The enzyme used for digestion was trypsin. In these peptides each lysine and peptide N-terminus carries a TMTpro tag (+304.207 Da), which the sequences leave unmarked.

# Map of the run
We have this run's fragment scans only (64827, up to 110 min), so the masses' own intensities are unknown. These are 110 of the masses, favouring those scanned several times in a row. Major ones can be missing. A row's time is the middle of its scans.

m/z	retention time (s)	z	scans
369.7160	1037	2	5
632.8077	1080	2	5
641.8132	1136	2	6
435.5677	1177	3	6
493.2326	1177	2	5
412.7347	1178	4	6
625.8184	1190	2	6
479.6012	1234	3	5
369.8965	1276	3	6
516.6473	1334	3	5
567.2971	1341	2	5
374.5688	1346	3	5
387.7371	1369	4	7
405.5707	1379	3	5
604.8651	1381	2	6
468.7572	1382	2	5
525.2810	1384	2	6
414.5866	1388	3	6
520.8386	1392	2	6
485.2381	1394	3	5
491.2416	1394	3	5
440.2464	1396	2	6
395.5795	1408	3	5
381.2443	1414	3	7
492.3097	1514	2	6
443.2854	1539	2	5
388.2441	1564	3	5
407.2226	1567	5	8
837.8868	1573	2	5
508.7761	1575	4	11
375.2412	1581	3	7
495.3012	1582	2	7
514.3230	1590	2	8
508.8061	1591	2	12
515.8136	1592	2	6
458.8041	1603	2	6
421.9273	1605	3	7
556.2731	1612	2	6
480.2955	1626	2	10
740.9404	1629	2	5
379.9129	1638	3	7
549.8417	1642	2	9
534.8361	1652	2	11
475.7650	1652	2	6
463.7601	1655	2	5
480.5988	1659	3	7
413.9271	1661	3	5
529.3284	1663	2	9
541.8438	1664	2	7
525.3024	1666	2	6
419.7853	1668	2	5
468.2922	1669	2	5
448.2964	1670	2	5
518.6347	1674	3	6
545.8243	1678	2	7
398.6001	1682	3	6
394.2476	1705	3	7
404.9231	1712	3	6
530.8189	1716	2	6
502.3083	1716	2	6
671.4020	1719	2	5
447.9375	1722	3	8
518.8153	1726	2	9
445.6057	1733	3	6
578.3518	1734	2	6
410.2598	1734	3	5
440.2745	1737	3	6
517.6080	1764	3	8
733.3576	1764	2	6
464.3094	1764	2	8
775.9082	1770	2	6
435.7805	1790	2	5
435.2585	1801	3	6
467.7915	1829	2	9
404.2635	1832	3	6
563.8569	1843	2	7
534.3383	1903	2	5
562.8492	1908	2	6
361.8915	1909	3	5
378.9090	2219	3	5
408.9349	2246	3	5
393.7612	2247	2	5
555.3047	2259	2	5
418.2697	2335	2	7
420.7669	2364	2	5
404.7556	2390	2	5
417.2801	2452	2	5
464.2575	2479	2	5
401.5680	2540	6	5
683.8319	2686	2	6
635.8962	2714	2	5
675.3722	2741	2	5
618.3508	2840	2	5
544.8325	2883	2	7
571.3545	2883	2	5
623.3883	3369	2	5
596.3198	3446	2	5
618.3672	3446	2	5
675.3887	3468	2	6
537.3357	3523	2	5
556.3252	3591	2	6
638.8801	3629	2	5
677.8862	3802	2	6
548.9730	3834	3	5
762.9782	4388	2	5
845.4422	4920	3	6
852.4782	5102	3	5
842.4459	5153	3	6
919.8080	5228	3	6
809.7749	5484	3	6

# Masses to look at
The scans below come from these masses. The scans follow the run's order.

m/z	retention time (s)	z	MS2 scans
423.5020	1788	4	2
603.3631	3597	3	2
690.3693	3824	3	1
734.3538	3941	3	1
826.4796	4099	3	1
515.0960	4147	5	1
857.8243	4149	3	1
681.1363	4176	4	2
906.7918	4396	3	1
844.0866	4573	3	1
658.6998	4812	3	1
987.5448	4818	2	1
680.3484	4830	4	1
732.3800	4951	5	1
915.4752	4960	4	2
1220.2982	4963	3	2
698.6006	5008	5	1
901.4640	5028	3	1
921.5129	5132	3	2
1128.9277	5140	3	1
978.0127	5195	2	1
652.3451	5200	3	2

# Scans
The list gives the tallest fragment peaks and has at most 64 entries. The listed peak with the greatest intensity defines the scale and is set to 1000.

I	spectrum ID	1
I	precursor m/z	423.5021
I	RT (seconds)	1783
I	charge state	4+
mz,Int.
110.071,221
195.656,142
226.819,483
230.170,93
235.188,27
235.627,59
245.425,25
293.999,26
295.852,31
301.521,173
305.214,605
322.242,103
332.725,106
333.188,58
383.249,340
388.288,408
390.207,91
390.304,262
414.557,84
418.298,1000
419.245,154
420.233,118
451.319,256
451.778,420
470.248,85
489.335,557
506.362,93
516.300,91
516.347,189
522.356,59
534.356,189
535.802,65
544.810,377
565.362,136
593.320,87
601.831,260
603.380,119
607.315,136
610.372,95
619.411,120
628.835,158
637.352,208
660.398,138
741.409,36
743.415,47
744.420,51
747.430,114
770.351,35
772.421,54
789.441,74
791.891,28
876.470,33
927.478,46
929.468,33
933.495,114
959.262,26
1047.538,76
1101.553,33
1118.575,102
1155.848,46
Top candidate: IANGEHTGRK, very strong
Fragment annotation: 110.07 -> immonium H; 301.52 -> y5+++; 305.21 -> intact tag; 332.73 -> y3++; 383.25 -> y4++; 390.30 -> a1; 418.30 -> b1; 419.25 -> p-NH3++++; 451.32 -> y1; 451.78 -> y5++; 489.34 -> b2; 516.30 -> y6++; 535.80 -> y7-H2O++; 544.81 -> y7++; 593.32 -> y8-NH3++; 601.83 -> y8++; 603.38 -> b3; 628.84 -> y9-NH3++; 637.35 -> y9++; 660.40 -> b4; 772.42 -> b5-NH3; 789.44 -> b5

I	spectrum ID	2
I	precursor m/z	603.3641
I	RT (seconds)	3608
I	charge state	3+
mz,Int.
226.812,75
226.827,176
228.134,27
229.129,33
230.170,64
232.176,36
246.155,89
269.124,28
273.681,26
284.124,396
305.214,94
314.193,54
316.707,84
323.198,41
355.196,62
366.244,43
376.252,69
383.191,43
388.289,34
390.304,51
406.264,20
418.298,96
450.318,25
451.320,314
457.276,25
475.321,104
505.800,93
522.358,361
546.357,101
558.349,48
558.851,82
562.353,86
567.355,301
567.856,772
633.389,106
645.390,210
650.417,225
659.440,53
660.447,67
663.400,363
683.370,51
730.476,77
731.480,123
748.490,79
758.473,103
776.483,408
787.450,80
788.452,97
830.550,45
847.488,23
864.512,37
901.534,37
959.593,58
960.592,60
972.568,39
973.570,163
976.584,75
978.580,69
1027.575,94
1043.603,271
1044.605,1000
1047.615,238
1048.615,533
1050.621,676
Top candidate: AVSTLPADVQAK, very strong
Fragment annotation: 284.12 -> int PAD; 305.21 -> intact tag; 376.25 -> b1; 383.19 -> int PADV; 451.32 -> y1; 475.32 -> b2; 522.36 -> y2; 562.35 -> b3; 633.39 -> y3-NH3; 645.39 -> b4-H2O; 650.42 -> y3; 663.40 -> b4; 748.49 -> a5; 758.47 -> b5-H2O; 776.48 -> b5; 847.49 -> y5-NH3; 864.51 -> y5

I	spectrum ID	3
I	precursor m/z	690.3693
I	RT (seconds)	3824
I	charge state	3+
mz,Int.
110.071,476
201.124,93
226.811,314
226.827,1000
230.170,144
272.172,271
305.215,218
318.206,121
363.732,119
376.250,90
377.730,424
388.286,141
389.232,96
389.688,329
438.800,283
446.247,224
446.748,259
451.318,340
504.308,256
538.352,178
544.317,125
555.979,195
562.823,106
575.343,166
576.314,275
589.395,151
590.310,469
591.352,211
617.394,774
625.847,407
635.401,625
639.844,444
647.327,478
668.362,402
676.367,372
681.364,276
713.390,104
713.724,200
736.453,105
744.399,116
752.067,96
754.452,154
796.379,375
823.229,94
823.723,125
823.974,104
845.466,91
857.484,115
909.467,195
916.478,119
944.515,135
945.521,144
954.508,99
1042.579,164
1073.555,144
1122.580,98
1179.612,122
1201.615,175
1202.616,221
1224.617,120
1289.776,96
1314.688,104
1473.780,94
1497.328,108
Top candidate: EGGTM(+15.99)IYNFTPSK, very strong
Fragment annotation: 305.22 -> intact tag; 318.21 -> y3++; 451.32 -> y1; 538.35 -> y2; 617.39 -> y3-H2O; 635.40 -> y3; 736.45 -> y4; 796.38 -> b5; 845.47 -> b6-CH4SO; 909.47 -> b6; 1122.58 -> b8-CH4SO

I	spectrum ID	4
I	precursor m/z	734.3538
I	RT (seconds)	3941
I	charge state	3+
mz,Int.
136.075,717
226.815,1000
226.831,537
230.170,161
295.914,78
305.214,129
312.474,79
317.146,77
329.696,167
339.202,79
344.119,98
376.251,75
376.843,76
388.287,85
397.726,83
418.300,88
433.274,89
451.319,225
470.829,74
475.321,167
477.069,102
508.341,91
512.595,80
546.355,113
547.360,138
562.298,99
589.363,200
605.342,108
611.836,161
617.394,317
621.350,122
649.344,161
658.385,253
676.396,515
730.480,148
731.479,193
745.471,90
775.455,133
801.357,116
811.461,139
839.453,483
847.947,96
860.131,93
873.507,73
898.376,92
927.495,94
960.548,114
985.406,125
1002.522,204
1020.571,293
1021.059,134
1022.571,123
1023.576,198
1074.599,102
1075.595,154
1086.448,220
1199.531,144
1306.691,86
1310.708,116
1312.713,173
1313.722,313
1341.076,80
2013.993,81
Top candidate: GINSYYLTSD(-18.01)GSTMSYR, moderate; or GINSYYLTS(-18.01)DGSTMSYR, very weak
The site of the modification is ambiguous.
Fragment annotation (top candidate): 136.08 -> immonium Y; 305.21 -> intact tag; 475.32 -> b2; 589.36 -> b3; 658.39 -> b4-H2O; 676.40 -> b4; 801.36 -> y7; 811.46 -> a5; 839.45 -> b5; 898.38 -> y8; 985.41 -> y9; 1002.52 -> b6; 1086.45 -> y10; 1199.53 -> y11

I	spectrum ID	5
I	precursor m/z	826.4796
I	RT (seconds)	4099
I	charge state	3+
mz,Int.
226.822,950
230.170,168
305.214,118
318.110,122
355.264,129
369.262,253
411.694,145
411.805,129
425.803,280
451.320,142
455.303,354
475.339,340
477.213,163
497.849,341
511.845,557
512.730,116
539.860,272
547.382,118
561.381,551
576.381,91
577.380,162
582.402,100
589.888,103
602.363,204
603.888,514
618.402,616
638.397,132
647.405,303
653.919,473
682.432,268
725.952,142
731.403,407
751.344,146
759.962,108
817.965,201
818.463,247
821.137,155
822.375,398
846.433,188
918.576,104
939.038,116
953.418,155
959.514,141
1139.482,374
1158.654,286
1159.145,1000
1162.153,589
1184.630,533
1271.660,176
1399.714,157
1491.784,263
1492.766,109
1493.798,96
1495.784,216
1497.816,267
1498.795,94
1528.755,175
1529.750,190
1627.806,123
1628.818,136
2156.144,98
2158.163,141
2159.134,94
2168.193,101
Top candidate: KIVEQSPQLDELNSLR, very strong
Fragment annotation: 305.21 -> intact tag; 369.26 -> b1++; 425.80 -> b2++; 475.34 -> b3++; 539.86 -> b4++; 602.36 -> y5; 603.89 -> b5++; 638.40 -> b6-H2O++; 647.41 -> b6++; 731.40 -> y6; 759.96 -> b8++; 846.43 -> y7; 959.51 -> y8; 1184.63 -> y10; 1271.66 -> y11; 1399.71 -> y12; 1528.76 -> y13; 1529.75 -> y13 M+1

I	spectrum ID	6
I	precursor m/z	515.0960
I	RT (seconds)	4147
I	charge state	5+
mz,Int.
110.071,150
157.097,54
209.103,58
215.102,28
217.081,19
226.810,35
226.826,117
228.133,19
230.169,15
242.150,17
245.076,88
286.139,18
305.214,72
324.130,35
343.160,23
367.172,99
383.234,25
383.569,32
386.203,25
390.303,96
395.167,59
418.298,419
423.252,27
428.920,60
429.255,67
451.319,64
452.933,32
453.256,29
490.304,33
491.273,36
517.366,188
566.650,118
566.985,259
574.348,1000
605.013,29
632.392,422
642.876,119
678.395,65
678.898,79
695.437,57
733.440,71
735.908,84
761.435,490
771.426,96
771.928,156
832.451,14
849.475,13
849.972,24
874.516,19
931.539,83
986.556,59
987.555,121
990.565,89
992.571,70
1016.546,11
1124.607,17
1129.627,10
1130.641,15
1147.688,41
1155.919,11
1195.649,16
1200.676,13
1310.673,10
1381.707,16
Top candidate: IVDELGVADAHPAGARPFK, very strong
Fragment annotation: 110.07 -> immonium H; 157.10 -> int GV; 209.10 -> int AH; 215.10 -> int VD; 217.08 -> int DE-CO; 228.13 -> int GVA; 245.08 -> int DE; 286.14 -> int VAD; 305.21 -> intact tag; 324.13 -> int DAH; 343.16 -> int GVAD; 383.23 -> y8+++; 383.57 -> y8+++ M+1; 390.30 -> a1; 395.17 -> int ADAH; 418.30 -> b1; 428.92 -> y9+++; 429.26 -> y9+++ M+1; 451.32 -> y1; 453.26 -> int PAGAR; 490.30 -> y6++; 517.37 -> b2; 566.65 -> y14+++; 574.35 -> y8++; 632.39 -> b3; 642.88 -> y9++; 678.40 -> y10++; 678.90 -> y10++ M+1; 695.44 -> y3; 733.44 -> a4; 735.91 -> y11++; 761.44 -> b4; 771.43 -> y12++; 771.93 -> y12++ M+1; 849.48 -> y14++; 849.97 -> y14++ M+1; 874.52 -> b5; 931.54 -> b6; 1147.69 -> y8

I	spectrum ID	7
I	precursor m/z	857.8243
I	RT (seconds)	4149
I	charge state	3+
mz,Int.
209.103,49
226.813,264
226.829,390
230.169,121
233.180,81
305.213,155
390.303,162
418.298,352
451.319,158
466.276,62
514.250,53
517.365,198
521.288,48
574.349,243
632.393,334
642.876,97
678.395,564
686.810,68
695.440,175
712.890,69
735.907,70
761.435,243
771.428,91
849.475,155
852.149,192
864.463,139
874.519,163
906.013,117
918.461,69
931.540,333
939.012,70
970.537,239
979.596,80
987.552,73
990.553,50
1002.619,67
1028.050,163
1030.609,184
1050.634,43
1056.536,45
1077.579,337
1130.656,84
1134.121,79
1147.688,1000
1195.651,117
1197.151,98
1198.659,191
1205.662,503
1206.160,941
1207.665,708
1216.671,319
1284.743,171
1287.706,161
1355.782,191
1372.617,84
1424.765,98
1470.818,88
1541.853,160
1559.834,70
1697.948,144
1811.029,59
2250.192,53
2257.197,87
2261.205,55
Same neutral mass as scan 6, at another charge and at about the same time. The peaks in common include scan 6's y3, y8, y8++, y9++, y10++, y11++, y12++ and y14++.
Top candidate: IVDELGVADAHPAGARPFK, very strong
Fragment annotation: 209.10 -> int AH; 305.21 -> intact tag; 390.30 -> a1; 418.30 -> b1; 451.32 -> y1; 517.37 -> b2; 574.35 -> y8++; 632.39 -> b3; 642.88 -> y9++; 678.40 -> y10++; 695.44 -> y3; 712.89 -> b11++; 735.91 -> y11++; 761.44 -> b4; 771.43 -> y12++; 849.48 -> y14++; 852.15 -> p-NH3+++; 874.52 -> b5; 906.01 -> y15++; 931.54 -> b6; 939.01 -> b16++; 970.54 -> y16++; 979.60 -> y6; 1002.62 -> a7; 1028.05 -> y17++; 1030.61 -> b7; 1050.63 -> y7; 1077.58 -> y18++; 1130.66 -> y8-NH3; 1147.69 -> y8; 1198.66 -> b9-H2O; 1216.67 -> b9; 1284.74 -> y9; 1287.71 -> b10; 1355.78 -> y10; 1424.77 -> b11; 1470.82 -> y11; 1541.85 -> y12; 1697.95 -> y14; 1811.03 -> y15

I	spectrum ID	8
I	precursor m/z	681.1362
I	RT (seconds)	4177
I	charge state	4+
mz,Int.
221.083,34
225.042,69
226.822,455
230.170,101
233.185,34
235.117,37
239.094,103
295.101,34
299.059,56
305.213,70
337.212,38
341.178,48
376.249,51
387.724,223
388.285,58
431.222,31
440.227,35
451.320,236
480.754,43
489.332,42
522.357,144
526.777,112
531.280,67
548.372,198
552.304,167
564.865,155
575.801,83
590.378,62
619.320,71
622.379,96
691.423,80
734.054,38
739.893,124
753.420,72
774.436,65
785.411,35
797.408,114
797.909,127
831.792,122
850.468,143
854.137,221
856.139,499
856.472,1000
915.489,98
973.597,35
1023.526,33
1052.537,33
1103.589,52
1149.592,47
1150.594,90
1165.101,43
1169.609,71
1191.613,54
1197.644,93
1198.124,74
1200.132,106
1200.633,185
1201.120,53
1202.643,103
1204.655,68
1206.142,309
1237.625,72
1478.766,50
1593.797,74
Top candidate: TRPDLSEIFDDSSKAK, strong
Fragment annotation: 305.21 -> intact tag; 387.72 -> b4++; 451.32 -> y1; 522.36 -> y2; 552.30 -> b7++; 564.87 -> y5++; 622.38 -> y6++; 734.05 -> b14+++; 739.89 -> b10++; 753.42 -> y8++; 774.44 -> b4; 797.41 -> b11++; 797.91 -> b11++ M+1; 1103.59 -> b7; 1478.77 -> b10; 1593.80 -> b11

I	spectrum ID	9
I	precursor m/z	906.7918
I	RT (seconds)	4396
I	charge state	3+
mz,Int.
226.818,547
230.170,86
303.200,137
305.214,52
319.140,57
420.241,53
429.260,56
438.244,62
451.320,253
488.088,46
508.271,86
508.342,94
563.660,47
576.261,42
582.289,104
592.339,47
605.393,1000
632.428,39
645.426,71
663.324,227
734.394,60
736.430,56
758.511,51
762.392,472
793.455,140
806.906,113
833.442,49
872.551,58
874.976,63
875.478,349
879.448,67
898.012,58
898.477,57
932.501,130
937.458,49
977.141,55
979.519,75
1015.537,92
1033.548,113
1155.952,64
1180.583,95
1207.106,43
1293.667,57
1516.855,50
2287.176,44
Top candidate: DNEVLGTM(+15.99)IGNFQGEGMPGK, very strong
Fragment annotation: 303.20 -> y3++; 305.21 -> intact tag; 319.14 -> int GNF; 420.24 -> b1; 451.32 -> y1; 508.34 -> y2; 605.39 -> y3; 663.32 -> b3; 734.39 -> a4; 736.43 -> y4; 762.39 -> b4; 793.46 -> y5; 875.48 -> b5; 932.50 -> b6; 979.52 -> y7; 1015.54 -> b7-H2O; 1033.55 -> b7; 1180.58 -> b8; 1293.67 -> b9

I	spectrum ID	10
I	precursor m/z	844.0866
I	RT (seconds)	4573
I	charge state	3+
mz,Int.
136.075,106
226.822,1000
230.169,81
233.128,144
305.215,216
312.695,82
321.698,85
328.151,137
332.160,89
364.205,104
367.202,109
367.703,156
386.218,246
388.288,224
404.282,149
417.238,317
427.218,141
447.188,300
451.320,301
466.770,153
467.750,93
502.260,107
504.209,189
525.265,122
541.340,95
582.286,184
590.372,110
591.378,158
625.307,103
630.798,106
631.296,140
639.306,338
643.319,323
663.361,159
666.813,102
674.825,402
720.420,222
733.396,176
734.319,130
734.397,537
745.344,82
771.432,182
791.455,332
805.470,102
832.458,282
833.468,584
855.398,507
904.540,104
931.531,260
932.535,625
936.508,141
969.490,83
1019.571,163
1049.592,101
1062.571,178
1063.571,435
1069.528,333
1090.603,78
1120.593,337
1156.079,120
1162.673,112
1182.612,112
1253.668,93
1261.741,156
Top candidate: VHTEYN(+0.98)NNALTLPDYFTGR, strong; or VHTEYNN(+0.98)NALTLPDYFTGR, very weak
The site of the modification is ambiguous.
Fragment annotation (top candidate): 136.08 -> immonium Y; 305.22 -> intact tag; 312.70 -> b3-H2O++; 321.70 -> b3++; 386.22 -> b4++; 404.28 -> b1; 427.22 -> int TLPD; 467.75 -> b5++; 525.27 -> b6++; 541.34 -> b2; 582.29 -> b7++; 625.31 -> y5-H2O; 630.80 -> b8-NH3++; 631.30 -> b8-NH3++ M+1; 639.31 -> b8++; 643.32 -> y5; 674.83 -> b9++; 771.43 -> b4; 855.40 -> y7; 1069.53 -> y9; 1182.61 -> y10

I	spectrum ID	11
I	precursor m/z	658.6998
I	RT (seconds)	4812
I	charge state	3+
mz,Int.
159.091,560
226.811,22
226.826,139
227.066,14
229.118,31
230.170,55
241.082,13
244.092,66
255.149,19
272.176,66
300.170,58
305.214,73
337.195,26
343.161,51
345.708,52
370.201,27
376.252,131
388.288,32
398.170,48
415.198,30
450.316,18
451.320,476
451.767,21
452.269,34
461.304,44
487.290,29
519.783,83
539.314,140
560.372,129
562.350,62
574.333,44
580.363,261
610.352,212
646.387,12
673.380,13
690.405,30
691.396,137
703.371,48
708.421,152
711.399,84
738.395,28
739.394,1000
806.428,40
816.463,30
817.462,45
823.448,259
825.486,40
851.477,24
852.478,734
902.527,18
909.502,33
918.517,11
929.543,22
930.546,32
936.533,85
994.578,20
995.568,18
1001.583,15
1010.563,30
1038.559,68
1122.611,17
Top candidate: AYAEIWLDQEK, very strong
Fragment annotation: 159.09 -> immonium W; 229.12 -> int LD; 244.09 -> int DQ; 272.18 -> int IW-CO; 300.17 -> int IW; 305.21 -> intact tag; 345.71 -> y3-H2O++; 376.25 -> b1; 415.20 -> int WLD; 451.32 -> y1; 539.31 -> b2; 562.35 -> y2-H2O; 580.36 -> y2; 610.35 -> b3; 690.41 -> y3-H2O; 691.40 -> y3-NH3; 708.42 -> y3; 711.40 -> a4; 739.39 -> b4; 806.43 -> y4-NH3; 823.45 -> y4; 852.48 -> b5; 918.52 -> y5-H2O; 936.53 -> y5; 1010.56 -> a6; 1038.56 -> b6; 1122.61 -> y6
Probably mixed in: GVVVQDAALLESGAAIR, 3+, precursor 658.38. Ions: 461.30 -> b2; 560.37 -> b3; 574.33 -> y6; 703.37 -> y7; 816.46 -> y8; 902.53 -> b6; 929.54 -> y9

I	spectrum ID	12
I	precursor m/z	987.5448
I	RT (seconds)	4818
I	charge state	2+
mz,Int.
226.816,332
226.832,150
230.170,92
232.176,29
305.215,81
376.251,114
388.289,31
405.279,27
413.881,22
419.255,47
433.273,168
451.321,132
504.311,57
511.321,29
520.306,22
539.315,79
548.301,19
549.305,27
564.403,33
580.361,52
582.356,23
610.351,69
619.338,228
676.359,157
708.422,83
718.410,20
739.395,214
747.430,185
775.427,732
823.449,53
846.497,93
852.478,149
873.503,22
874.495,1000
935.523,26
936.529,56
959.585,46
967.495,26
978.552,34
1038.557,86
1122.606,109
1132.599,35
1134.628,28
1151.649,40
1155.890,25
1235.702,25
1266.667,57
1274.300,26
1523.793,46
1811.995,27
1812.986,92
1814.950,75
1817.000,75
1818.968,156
The same neutral mass as scan 11, in a different charge state and at about the same time. The peaks in common include scan 11's b5, b6, y1, y2, y3, y4, y5 and y6.
Top candidate: AYAEIWLDQEK, very strong
Fragment annotation: 305.22 -> intact tag; 376.25 -> b1; 451.32 -> y1; 511.32 -> a2; 539.32 -> b2; 580.36 -> y2; 582.36 -> a3; 610.35 -> b3; 708.42 -> y3; 739.40 -> b4; 823.45 -> y4; 852.48 -> b5; 936.53 -> y5; 1038.56 -> b6; 1122.61 -> y6; 1151.65 -> b7; 1235.70 -> y7; 1266.67 -> b8

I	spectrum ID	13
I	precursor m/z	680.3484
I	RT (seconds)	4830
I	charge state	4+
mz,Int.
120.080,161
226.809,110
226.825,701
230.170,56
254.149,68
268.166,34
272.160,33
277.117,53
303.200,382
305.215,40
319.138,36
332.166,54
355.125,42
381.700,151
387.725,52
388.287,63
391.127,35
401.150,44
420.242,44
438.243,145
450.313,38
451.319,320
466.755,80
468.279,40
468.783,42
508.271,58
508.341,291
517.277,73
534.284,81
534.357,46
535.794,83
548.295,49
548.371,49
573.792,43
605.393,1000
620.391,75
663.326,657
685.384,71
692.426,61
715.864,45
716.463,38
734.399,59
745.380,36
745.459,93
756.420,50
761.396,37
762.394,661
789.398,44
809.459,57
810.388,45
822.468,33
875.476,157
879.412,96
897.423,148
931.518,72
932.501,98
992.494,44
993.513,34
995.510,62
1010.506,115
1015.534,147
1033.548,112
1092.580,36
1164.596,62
Same neutral mass as scan 9, at another charge, but 7 min later. A modification may sit on another residue here, which would move the fragments between the two sites. Recurring here: scan 9's b4, b5, b6, b7, y1, y2, y3 and y3++.
Top candidate: DNEVLGTMIGNFQGEGM(+15.99)PGK, very strong
Fragment annotation: 120.08 -> immonium F; 254.15 -> int LGT-H2O; 272.16 -> int LGT; 303.20 -> y3++; 305.22 -> intact tag; 319.14 -> int GNF; 391.13 -> int GEGM(+15.99); 420.24 -> b1; 451.32 -> y1; 508.34 -> y2; 534.28 -> b2; 605.39 -> y3; 663.33 -> b3; 734.40 -> a4; 762.39 -> b4; 875.48 -> b5; 931.52 -> y7-CH4SO; 932.50 -> b6; 995.51 -> y7; 1015.53 -> b7-H2O; 1033.55 -> b7; 1164.60 -> b8

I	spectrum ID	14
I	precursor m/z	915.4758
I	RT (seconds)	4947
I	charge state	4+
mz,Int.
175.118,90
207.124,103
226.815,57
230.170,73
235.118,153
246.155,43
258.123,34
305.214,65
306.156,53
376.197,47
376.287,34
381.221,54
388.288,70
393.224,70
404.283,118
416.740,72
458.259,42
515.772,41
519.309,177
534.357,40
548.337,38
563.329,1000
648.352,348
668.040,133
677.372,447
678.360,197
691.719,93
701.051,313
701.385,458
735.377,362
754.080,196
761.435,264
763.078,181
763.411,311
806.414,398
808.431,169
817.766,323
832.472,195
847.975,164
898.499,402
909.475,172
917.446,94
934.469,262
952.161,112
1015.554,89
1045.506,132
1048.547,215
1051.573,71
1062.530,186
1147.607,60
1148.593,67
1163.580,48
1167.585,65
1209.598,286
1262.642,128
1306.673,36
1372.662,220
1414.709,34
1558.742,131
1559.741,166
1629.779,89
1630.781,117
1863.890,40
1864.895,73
Top candidate: VDEIATDVDKTPHAWYFQQAGN(+0.98)GIFAR, very strong
Fragment annotation: 175.12 -> y1; 207.12 -> int PH-CO; 235.12 -> int PH; 246.16 -> y2; 258.12 -> int AW; 305.21 -> intact tag; 306.16 -> int PHA; 376.20 -> y3-NH3; 376.29 -> a1; 393.22 -> y3; 404.28 -> b1; 519.31 -> b2; 534.36 -> int KT; 548.34 -> int DK; 563.33 -> y5; 648.35 -> b3; 677.37 -> b13+++; 678.36 -> y6; 701.05 -> b14+++; 701.39 -> b14+++ M+1; 735.38 -> y7; 761.44 -> b4; 763.08 -> b15+++; 763.41 -> b15+++ M+1; 806.41 -> y8; 832.47 -> b5; 847.98 -> b10++; 898.50 -> b11++; 917.45 -> y9-NH3; 934.47 -> y9; 1015.55 -> b13++; 1045.51 -> y10-NH3; 1048.55 -> b7; 1062.53 -> y10; 1147.61 -> b8; 1209.60 -> y11; 1262.64 -> b9; 1372.66 -> y12; 1558.74 -> y13; 1559.74 -> y13 M+1; 1629.78 -> y14; 1630.78 -> y14 M+1; 1863.89 -> y16; 1864.90 -> y16 M+1

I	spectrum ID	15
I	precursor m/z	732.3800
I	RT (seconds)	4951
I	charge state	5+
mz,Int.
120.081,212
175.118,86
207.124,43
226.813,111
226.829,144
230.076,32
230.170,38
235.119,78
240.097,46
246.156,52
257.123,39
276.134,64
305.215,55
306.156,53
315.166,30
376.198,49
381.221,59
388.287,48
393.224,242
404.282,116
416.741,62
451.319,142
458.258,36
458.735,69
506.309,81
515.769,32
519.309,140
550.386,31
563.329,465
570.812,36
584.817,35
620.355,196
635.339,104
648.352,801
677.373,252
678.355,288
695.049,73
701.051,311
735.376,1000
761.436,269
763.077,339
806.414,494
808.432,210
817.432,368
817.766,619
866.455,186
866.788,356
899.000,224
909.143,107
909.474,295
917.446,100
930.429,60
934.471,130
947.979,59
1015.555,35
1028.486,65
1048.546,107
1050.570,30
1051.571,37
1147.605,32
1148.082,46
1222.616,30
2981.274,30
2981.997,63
Compared with scan 14, the neutral mass is about 1.01 Da lighter. The peaks in common include that scan's b8, b13++, b14+++, b15+++, y1, y2, y3 and y5.
Top candidate: VDEIATDVDKTPHAWYFQQAGNGIFAR, strong
Fragment annotation: 120.08 -> immonium F; 175.12 -> y1; 207.12 -> int PH-CO; 235.12 -> int PH; 246.16 -> y2; 257.12 -> int QQ; 276.13 -> int FQ; 305.22 -> intact tag; 306.16 -> int PHA; 376.20 -> y3-NH3; 393.22 -> y3; 404.28 -> b1; 458.74 -> y9-NH3++; 506.31 -> y4; 519.31 -> b2; 563.33 -> y5; 620.36 -> a3; 648.35 -> b3; 677.37 -> y6; 701.05 -> b14+++; 761.44 -> b4; 763.08 -> b15+++; 817.43 -> b16+++; 817.77 -> b16+++ M+1; 866.46 -> b17+++; 866.79 -> b17+++ M+1; 909.14 -> b18+++; 909.47 -> b18+++ M+1; 1015.56 -> b13++; 1048.55 -> b7; 1147.61 -> b8

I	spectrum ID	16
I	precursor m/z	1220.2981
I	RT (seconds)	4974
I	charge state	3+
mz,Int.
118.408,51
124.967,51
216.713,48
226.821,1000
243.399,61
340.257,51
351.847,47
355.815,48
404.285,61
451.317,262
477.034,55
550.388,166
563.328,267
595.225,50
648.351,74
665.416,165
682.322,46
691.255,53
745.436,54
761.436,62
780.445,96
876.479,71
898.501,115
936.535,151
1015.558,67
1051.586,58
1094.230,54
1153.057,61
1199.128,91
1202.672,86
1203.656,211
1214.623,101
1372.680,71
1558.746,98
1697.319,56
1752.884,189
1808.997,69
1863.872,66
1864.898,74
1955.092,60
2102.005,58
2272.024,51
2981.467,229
The same neutral mass as scan 14, in a different charge state and at about the same time. The peaks in common include scan 14's b3, b4, b11++, b13++, y5, y12, y13 and y16.
Top candidate: VDEIATDVDKTPHAWYFQQAGN(+0.98)GIFAR, strong
Fragment annotation: 404.29 -> b1; 563.33 -> y5; 648.35 -> b3; 761.44 -> b4; 898.50 -> b11++; 1015.56 -> b13++; 1199.13 -> y18++; 1214.62 -> p-NH3+++; 1372.68 -> y12; 1558.75 -> y13; 1863.87 -> y16

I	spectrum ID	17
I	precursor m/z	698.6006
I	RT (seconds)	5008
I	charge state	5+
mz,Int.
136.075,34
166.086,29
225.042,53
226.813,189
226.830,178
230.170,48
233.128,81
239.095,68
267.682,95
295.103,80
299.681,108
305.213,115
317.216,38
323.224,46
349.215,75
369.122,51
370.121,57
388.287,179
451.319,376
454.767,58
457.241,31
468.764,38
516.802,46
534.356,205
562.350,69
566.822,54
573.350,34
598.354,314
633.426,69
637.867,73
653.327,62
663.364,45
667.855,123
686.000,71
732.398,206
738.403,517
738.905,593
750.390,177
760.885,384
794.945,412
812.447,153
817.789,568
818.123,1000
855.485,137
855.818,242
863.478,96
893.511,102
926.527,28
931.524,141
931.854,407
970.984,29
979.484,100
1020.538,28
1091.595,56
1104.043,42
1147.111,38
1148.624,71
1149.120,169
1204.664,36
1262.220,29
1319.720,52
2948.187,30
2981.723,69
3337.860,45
Top candidate: SLLREEIEGSGILSKDDIIDVM(+15.99)K, very strong
Fragment annotation: 267.68 -> y2-CH4SO++; 299.68 -> y2++; 305.21 -> intact tag; 317.22 -> y3-CH4SO++; 349.22 -> y3++; 451.32 -> y1; 516.80 -> b6++; 534.36 -> y2-CH4SO; 573.35 -> b7++; 598.35 -> y2; 633.43 -> y3-CH4SO; 637.87 -> b8++; 663.36 -> int KDD; 738.40 -> b11++; 738.91 -> b11++ M+1; 750.39 -> int SKDD; 794.95 -> b12++; 812.45 -> y4; 817.79 -> b17+++; 818.12 -> b17+++ M+1; 855.49 -> b18+++; 855.82 -> b18+++ M+1; 931.52 -> b20+++; 931.85 -> b20+++ M+1

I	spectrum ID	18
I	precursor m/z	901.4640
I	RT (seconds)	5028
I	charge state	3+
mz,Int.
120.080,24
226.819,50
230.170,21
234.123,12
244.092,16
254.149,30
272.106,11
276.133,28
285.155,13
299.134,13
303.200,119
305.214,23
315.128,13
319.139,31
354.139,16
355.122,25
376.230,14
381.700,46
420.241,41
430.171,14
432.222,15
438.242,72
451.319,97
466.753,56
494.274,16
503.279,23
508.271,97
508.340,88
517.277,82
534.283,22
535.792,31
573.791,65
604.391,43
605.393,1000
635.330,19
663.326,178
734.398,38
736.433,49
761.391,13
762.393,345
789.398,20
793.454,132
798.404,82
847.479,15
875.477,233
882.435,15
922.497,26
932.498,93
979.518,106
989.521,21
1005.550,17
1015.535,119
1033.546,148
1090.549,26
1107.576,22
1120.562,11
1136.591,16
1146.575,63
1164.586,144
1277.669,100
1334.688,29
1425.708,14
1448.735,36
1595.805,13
Relative to scan 9, the neutral mass is about 15.98 Da lighter. Shared peaks include that scan's b7, y1, y2, y3, y3++, y4, y5 and y7. Shifted by that mass: scan 9's b8 to 1164.59, b9 to 1277.67.
Top candidate: DNEVLGTMIGNFQGEGMPGK, very strong
Fragment annotation: 120.08 -> immonium F; 244.09 -> int NE; 276.13 -> int FQ; 285.16 -> int IGN; 303.20 -> y3++; 305.21 -> intact tag; 315.13 -> int QGE; 319.14 -> int GNF; 420.24 -> b1; 432.22 -> int IGNF; 451.32 -> y1; 508.34 -> y2; 534.28 -> b2; 605.39 -> y3; 635.33 -> a3; 663.33 -> b3; 734.40 -> a4; 736.43 -> y4; 761.39 -> y12-NH3++; 762.39 -> b4; 793.45 -> y5; 847.48 -> a5; 875.48 -> b5; 922.50 -> y6; 932.50 -> b6; 979.52 -> y7; 1005.55 -> a7; 1015.54 -> b7-H2O; 1033.55 -> b7; 1090.55 -> y8-NH3; 1107.58 -> y8; 1136.59 -> a8; 1146.58 -> b8-H2O; 1164.59 -> b8; 1277.67 -> b9; 1334.69 -> b10; 1425.71 -> y11; 1448.74 -> b11; 1595.81 -> b12

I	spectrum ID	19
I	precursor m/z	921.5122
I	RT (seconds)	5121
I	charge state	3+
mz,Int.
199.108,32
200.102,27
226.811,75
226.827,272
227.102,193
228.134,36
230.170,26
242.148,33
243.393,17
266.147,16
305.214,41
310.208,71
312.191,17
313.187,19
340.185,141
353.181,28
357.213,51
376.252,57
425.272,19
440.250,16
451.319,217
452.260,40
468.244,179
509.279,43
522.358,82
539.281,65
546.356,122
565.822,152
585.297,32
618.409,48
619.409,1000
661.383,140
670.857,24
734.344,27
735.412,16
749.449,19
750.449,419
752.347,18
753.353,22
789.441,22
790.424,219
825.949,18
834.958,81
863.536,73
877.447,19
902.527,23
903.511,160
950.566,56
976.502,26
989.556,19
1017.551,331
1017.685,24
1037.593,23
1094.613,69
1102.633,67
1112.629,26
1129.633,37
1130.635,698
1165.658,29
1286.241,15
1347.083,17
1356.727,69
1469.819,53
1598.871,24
Top candidate: AGLN(+0.98)EINLPELQAGSSIMPAK, very strong
Fragment annotation: 199.11 -> int PE-CO; 200.10 -> int QA; 227.10 -> int PE; 228.13 -> int IN; 242.15 -> int LQ; 305.21 -> intact tag; 310.21 -> y3++; 313.19 -> int LQA; 340.19 -> int LPE; 376.25 -> b1; 451.32 -> y1; 468.24 -> int PELQ; 522.36 -> y2; 539.28 -> int PELQA; 546.36 -> b3; 619.41 -> y3; 661.38 -> b4; 750.45 -> y4; 790.42 -> b5; 863.54 -> y5; 903.51 -> b6; 950.57 -> y6; 989.56 -> a7; 1017.55 -> b7; 1037.59 -> y7; 1094.61 -> y8; 1112.63 -> b8-H2O; 1130.64 -> b8; 1165.66 -> y9; 1356.73 -> b10; 1469.82 -> b11

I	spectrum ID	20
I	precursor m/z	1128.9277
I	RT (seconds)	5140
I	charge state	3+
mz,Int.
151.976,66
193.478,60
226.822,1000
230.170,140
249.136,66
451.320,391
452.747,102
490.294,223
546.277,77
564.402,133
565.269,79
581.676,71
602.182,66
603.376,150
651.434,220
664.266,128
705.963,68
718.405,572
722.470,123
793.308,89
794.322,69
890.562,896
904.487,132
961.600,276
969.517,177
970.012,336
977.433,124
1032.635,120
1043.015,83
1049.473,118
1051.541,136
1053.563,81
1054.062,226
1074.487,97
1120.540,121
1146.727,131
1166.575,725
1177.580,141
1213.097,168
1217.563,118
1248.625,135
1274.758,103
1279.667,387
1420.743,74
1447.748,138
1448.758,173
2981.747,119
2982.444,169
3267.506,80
Top candidate: GQIDWFDIPAPGQDEHELAAPAASLK, very strong
Fragment annotation: 451.32 -> y1; 490.29 -> b2; 564.40 -> y2; 603.38 -> b3; 651.43 -> y3; 664.27 -> int PGQDEH; 718.41 -> b4; 722.47 -> y4; 890.56 -> y6; 904.49 -> b5; 961.60 -> y7; 969.52 -> y16++; 970.01 -> y16++ M+1; 1032.64 -> y8; 1051.54 -> b6; 1053.56 -> y18++; 1120.54 -> b17++; 1166.58 -> b7; 1274.76 -> y10; 1279.67 -> b8; 1447.75 -> b10; 1448.76 -> b10 M+1

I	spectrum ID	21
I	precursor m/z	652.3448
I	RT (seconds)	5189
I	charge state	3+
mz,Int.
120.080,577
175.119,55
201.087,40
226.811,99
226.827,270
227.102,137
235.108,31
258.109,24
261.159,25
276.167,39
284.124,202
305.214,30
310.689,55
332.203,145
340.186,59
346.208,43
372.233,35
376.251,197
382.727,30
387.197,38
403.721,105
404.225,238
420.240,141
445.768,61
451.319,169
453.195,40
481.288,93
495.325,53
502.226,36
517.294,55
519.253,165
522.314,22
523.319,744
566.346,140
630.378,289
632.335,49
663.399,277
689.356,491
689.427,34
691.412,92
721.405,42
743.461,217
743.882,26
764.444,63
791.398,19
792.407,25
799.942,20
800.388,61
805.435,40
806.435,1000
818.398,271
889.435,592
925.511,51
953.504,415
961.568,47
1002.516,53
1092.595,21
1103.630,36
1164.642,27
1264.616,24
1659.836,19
Top candidate: AFPADFIAEGLDQTR, very strong
Fragment annotation: 120.08 -> immonium F; 175.12 -> y1; 201.09 -> int AE; 258.11 -> int AEG; 261.16 -> int FI; 276.17 -> y2; 284.12 -> int PAD; 305.21 -> intact tag; 376.25 -> b1; 387.20 -> y3-NH3; 404.23 -> y3; 495.33 -> a2; 502.23 -> y4-NH3; 519.25 -> y4; 523.32 -> b2; 632.34 -> y5; 689.36 -> y6; 691.41 -> b4; 800.39 -> y7-H2O; 806.44 -> b5; 818.40 -> y7; 889.44 -> y8; 925.51 -> a6; 953.50 -> b6; 1002.52 -> y9; 1264.62 -> y11
Probably mixed in: DPIIFAMANPEPEITPDK, 4+, precursor 652.36. Ions: 451.32 -> y1; 517.29 -> b2; 566.35 -> y2; 630.38 -> b3; 663.40 -> y3; 743.46 -> b4; 764.44 -> y4; 961.57 -> b6; 1103.63 -> y7

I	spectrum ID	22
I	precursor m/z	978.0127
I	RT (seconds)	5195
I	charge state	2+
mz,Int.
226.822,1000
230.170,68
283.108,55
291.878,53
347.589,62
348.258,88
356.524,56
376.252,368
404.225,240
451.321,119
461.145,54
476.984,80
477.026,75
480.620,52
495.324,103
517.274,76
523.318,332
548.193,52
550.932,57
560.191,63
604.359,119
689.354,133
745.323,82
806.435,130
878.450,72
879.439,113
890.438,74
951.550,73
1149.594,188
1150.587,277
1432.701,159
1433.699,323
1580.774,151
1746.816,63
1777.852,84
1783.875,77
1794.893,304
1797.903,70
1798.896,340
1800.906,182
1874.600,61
The same neutral mass as scan 21, at another charge and at about the same time. Recurring here: scan 21's b1, b2, b5, y3 and y6.
Top candidate: AFPADFIAEGLDQTR, strong
Fragment annotation: 348.26 -> a1; 376.25 -> b1; 404.23 -> y3; 495.32 -> a2; 523.32 -> b2; 689.35 -> y6; 806.44 -> b5; 1149.59 -> y10; 1432.70 -> y13

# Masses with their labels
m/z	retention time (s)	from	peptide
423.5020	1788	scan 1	IANGEHTGRK
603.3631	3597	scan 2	AVSTLPADVQAK
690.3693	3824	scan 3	EGGTM(+15.99)IYNFTPSK
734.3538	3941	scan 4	GINSYYLTSD(-18.01)GSTMSYR (site uncertain)
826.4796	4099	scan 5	KIVEQSPQLDELNSLR
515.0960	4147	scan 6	IVDELGVADAHPAGARPFK
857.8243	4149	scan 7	IVDELGVADAHPAGARPFK
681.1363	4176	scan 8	TRPDLSEIFDDSSKAK
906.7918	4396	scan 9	DNEVLGTM(+15.99)IGNFQGEGMPGK
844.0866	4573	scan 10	VHTEYN(+0.98)NNALTLPDYFTGR (site uncertain)
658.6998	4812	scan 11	AYAEIWLDQEK
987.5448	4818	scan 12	AYAEIWLDQEK
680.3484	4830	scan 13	DNEVLGTMIGNFQGEGM(+15.99)PGK
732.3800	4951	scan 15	VDEIATDVDKTPHAWYFQQAGNGIFAR
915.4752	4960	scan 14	VDEIATDVDKTPHAWYFQQAGN(+0.98)GIFAR
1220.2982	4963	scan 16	VDEIATDVDKTPHAWYFQQAGN(+0.98)GIFAR
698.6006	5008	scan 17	SLLREEIEGSGILSKDDIIDVM(+15.99)K
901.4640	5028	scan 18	DNEVLGTMIGNFQGEGMPGK
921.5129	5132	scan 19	AGLN(+0.98)EINLPELQAGSSIMPAK
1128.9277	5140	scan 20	GQIDWFDIPAPGQDEHELAAPAASLK
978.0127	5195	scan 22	AFPADFIAEGLDQTR
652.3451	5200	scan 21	AFPADFIAEGLDQTR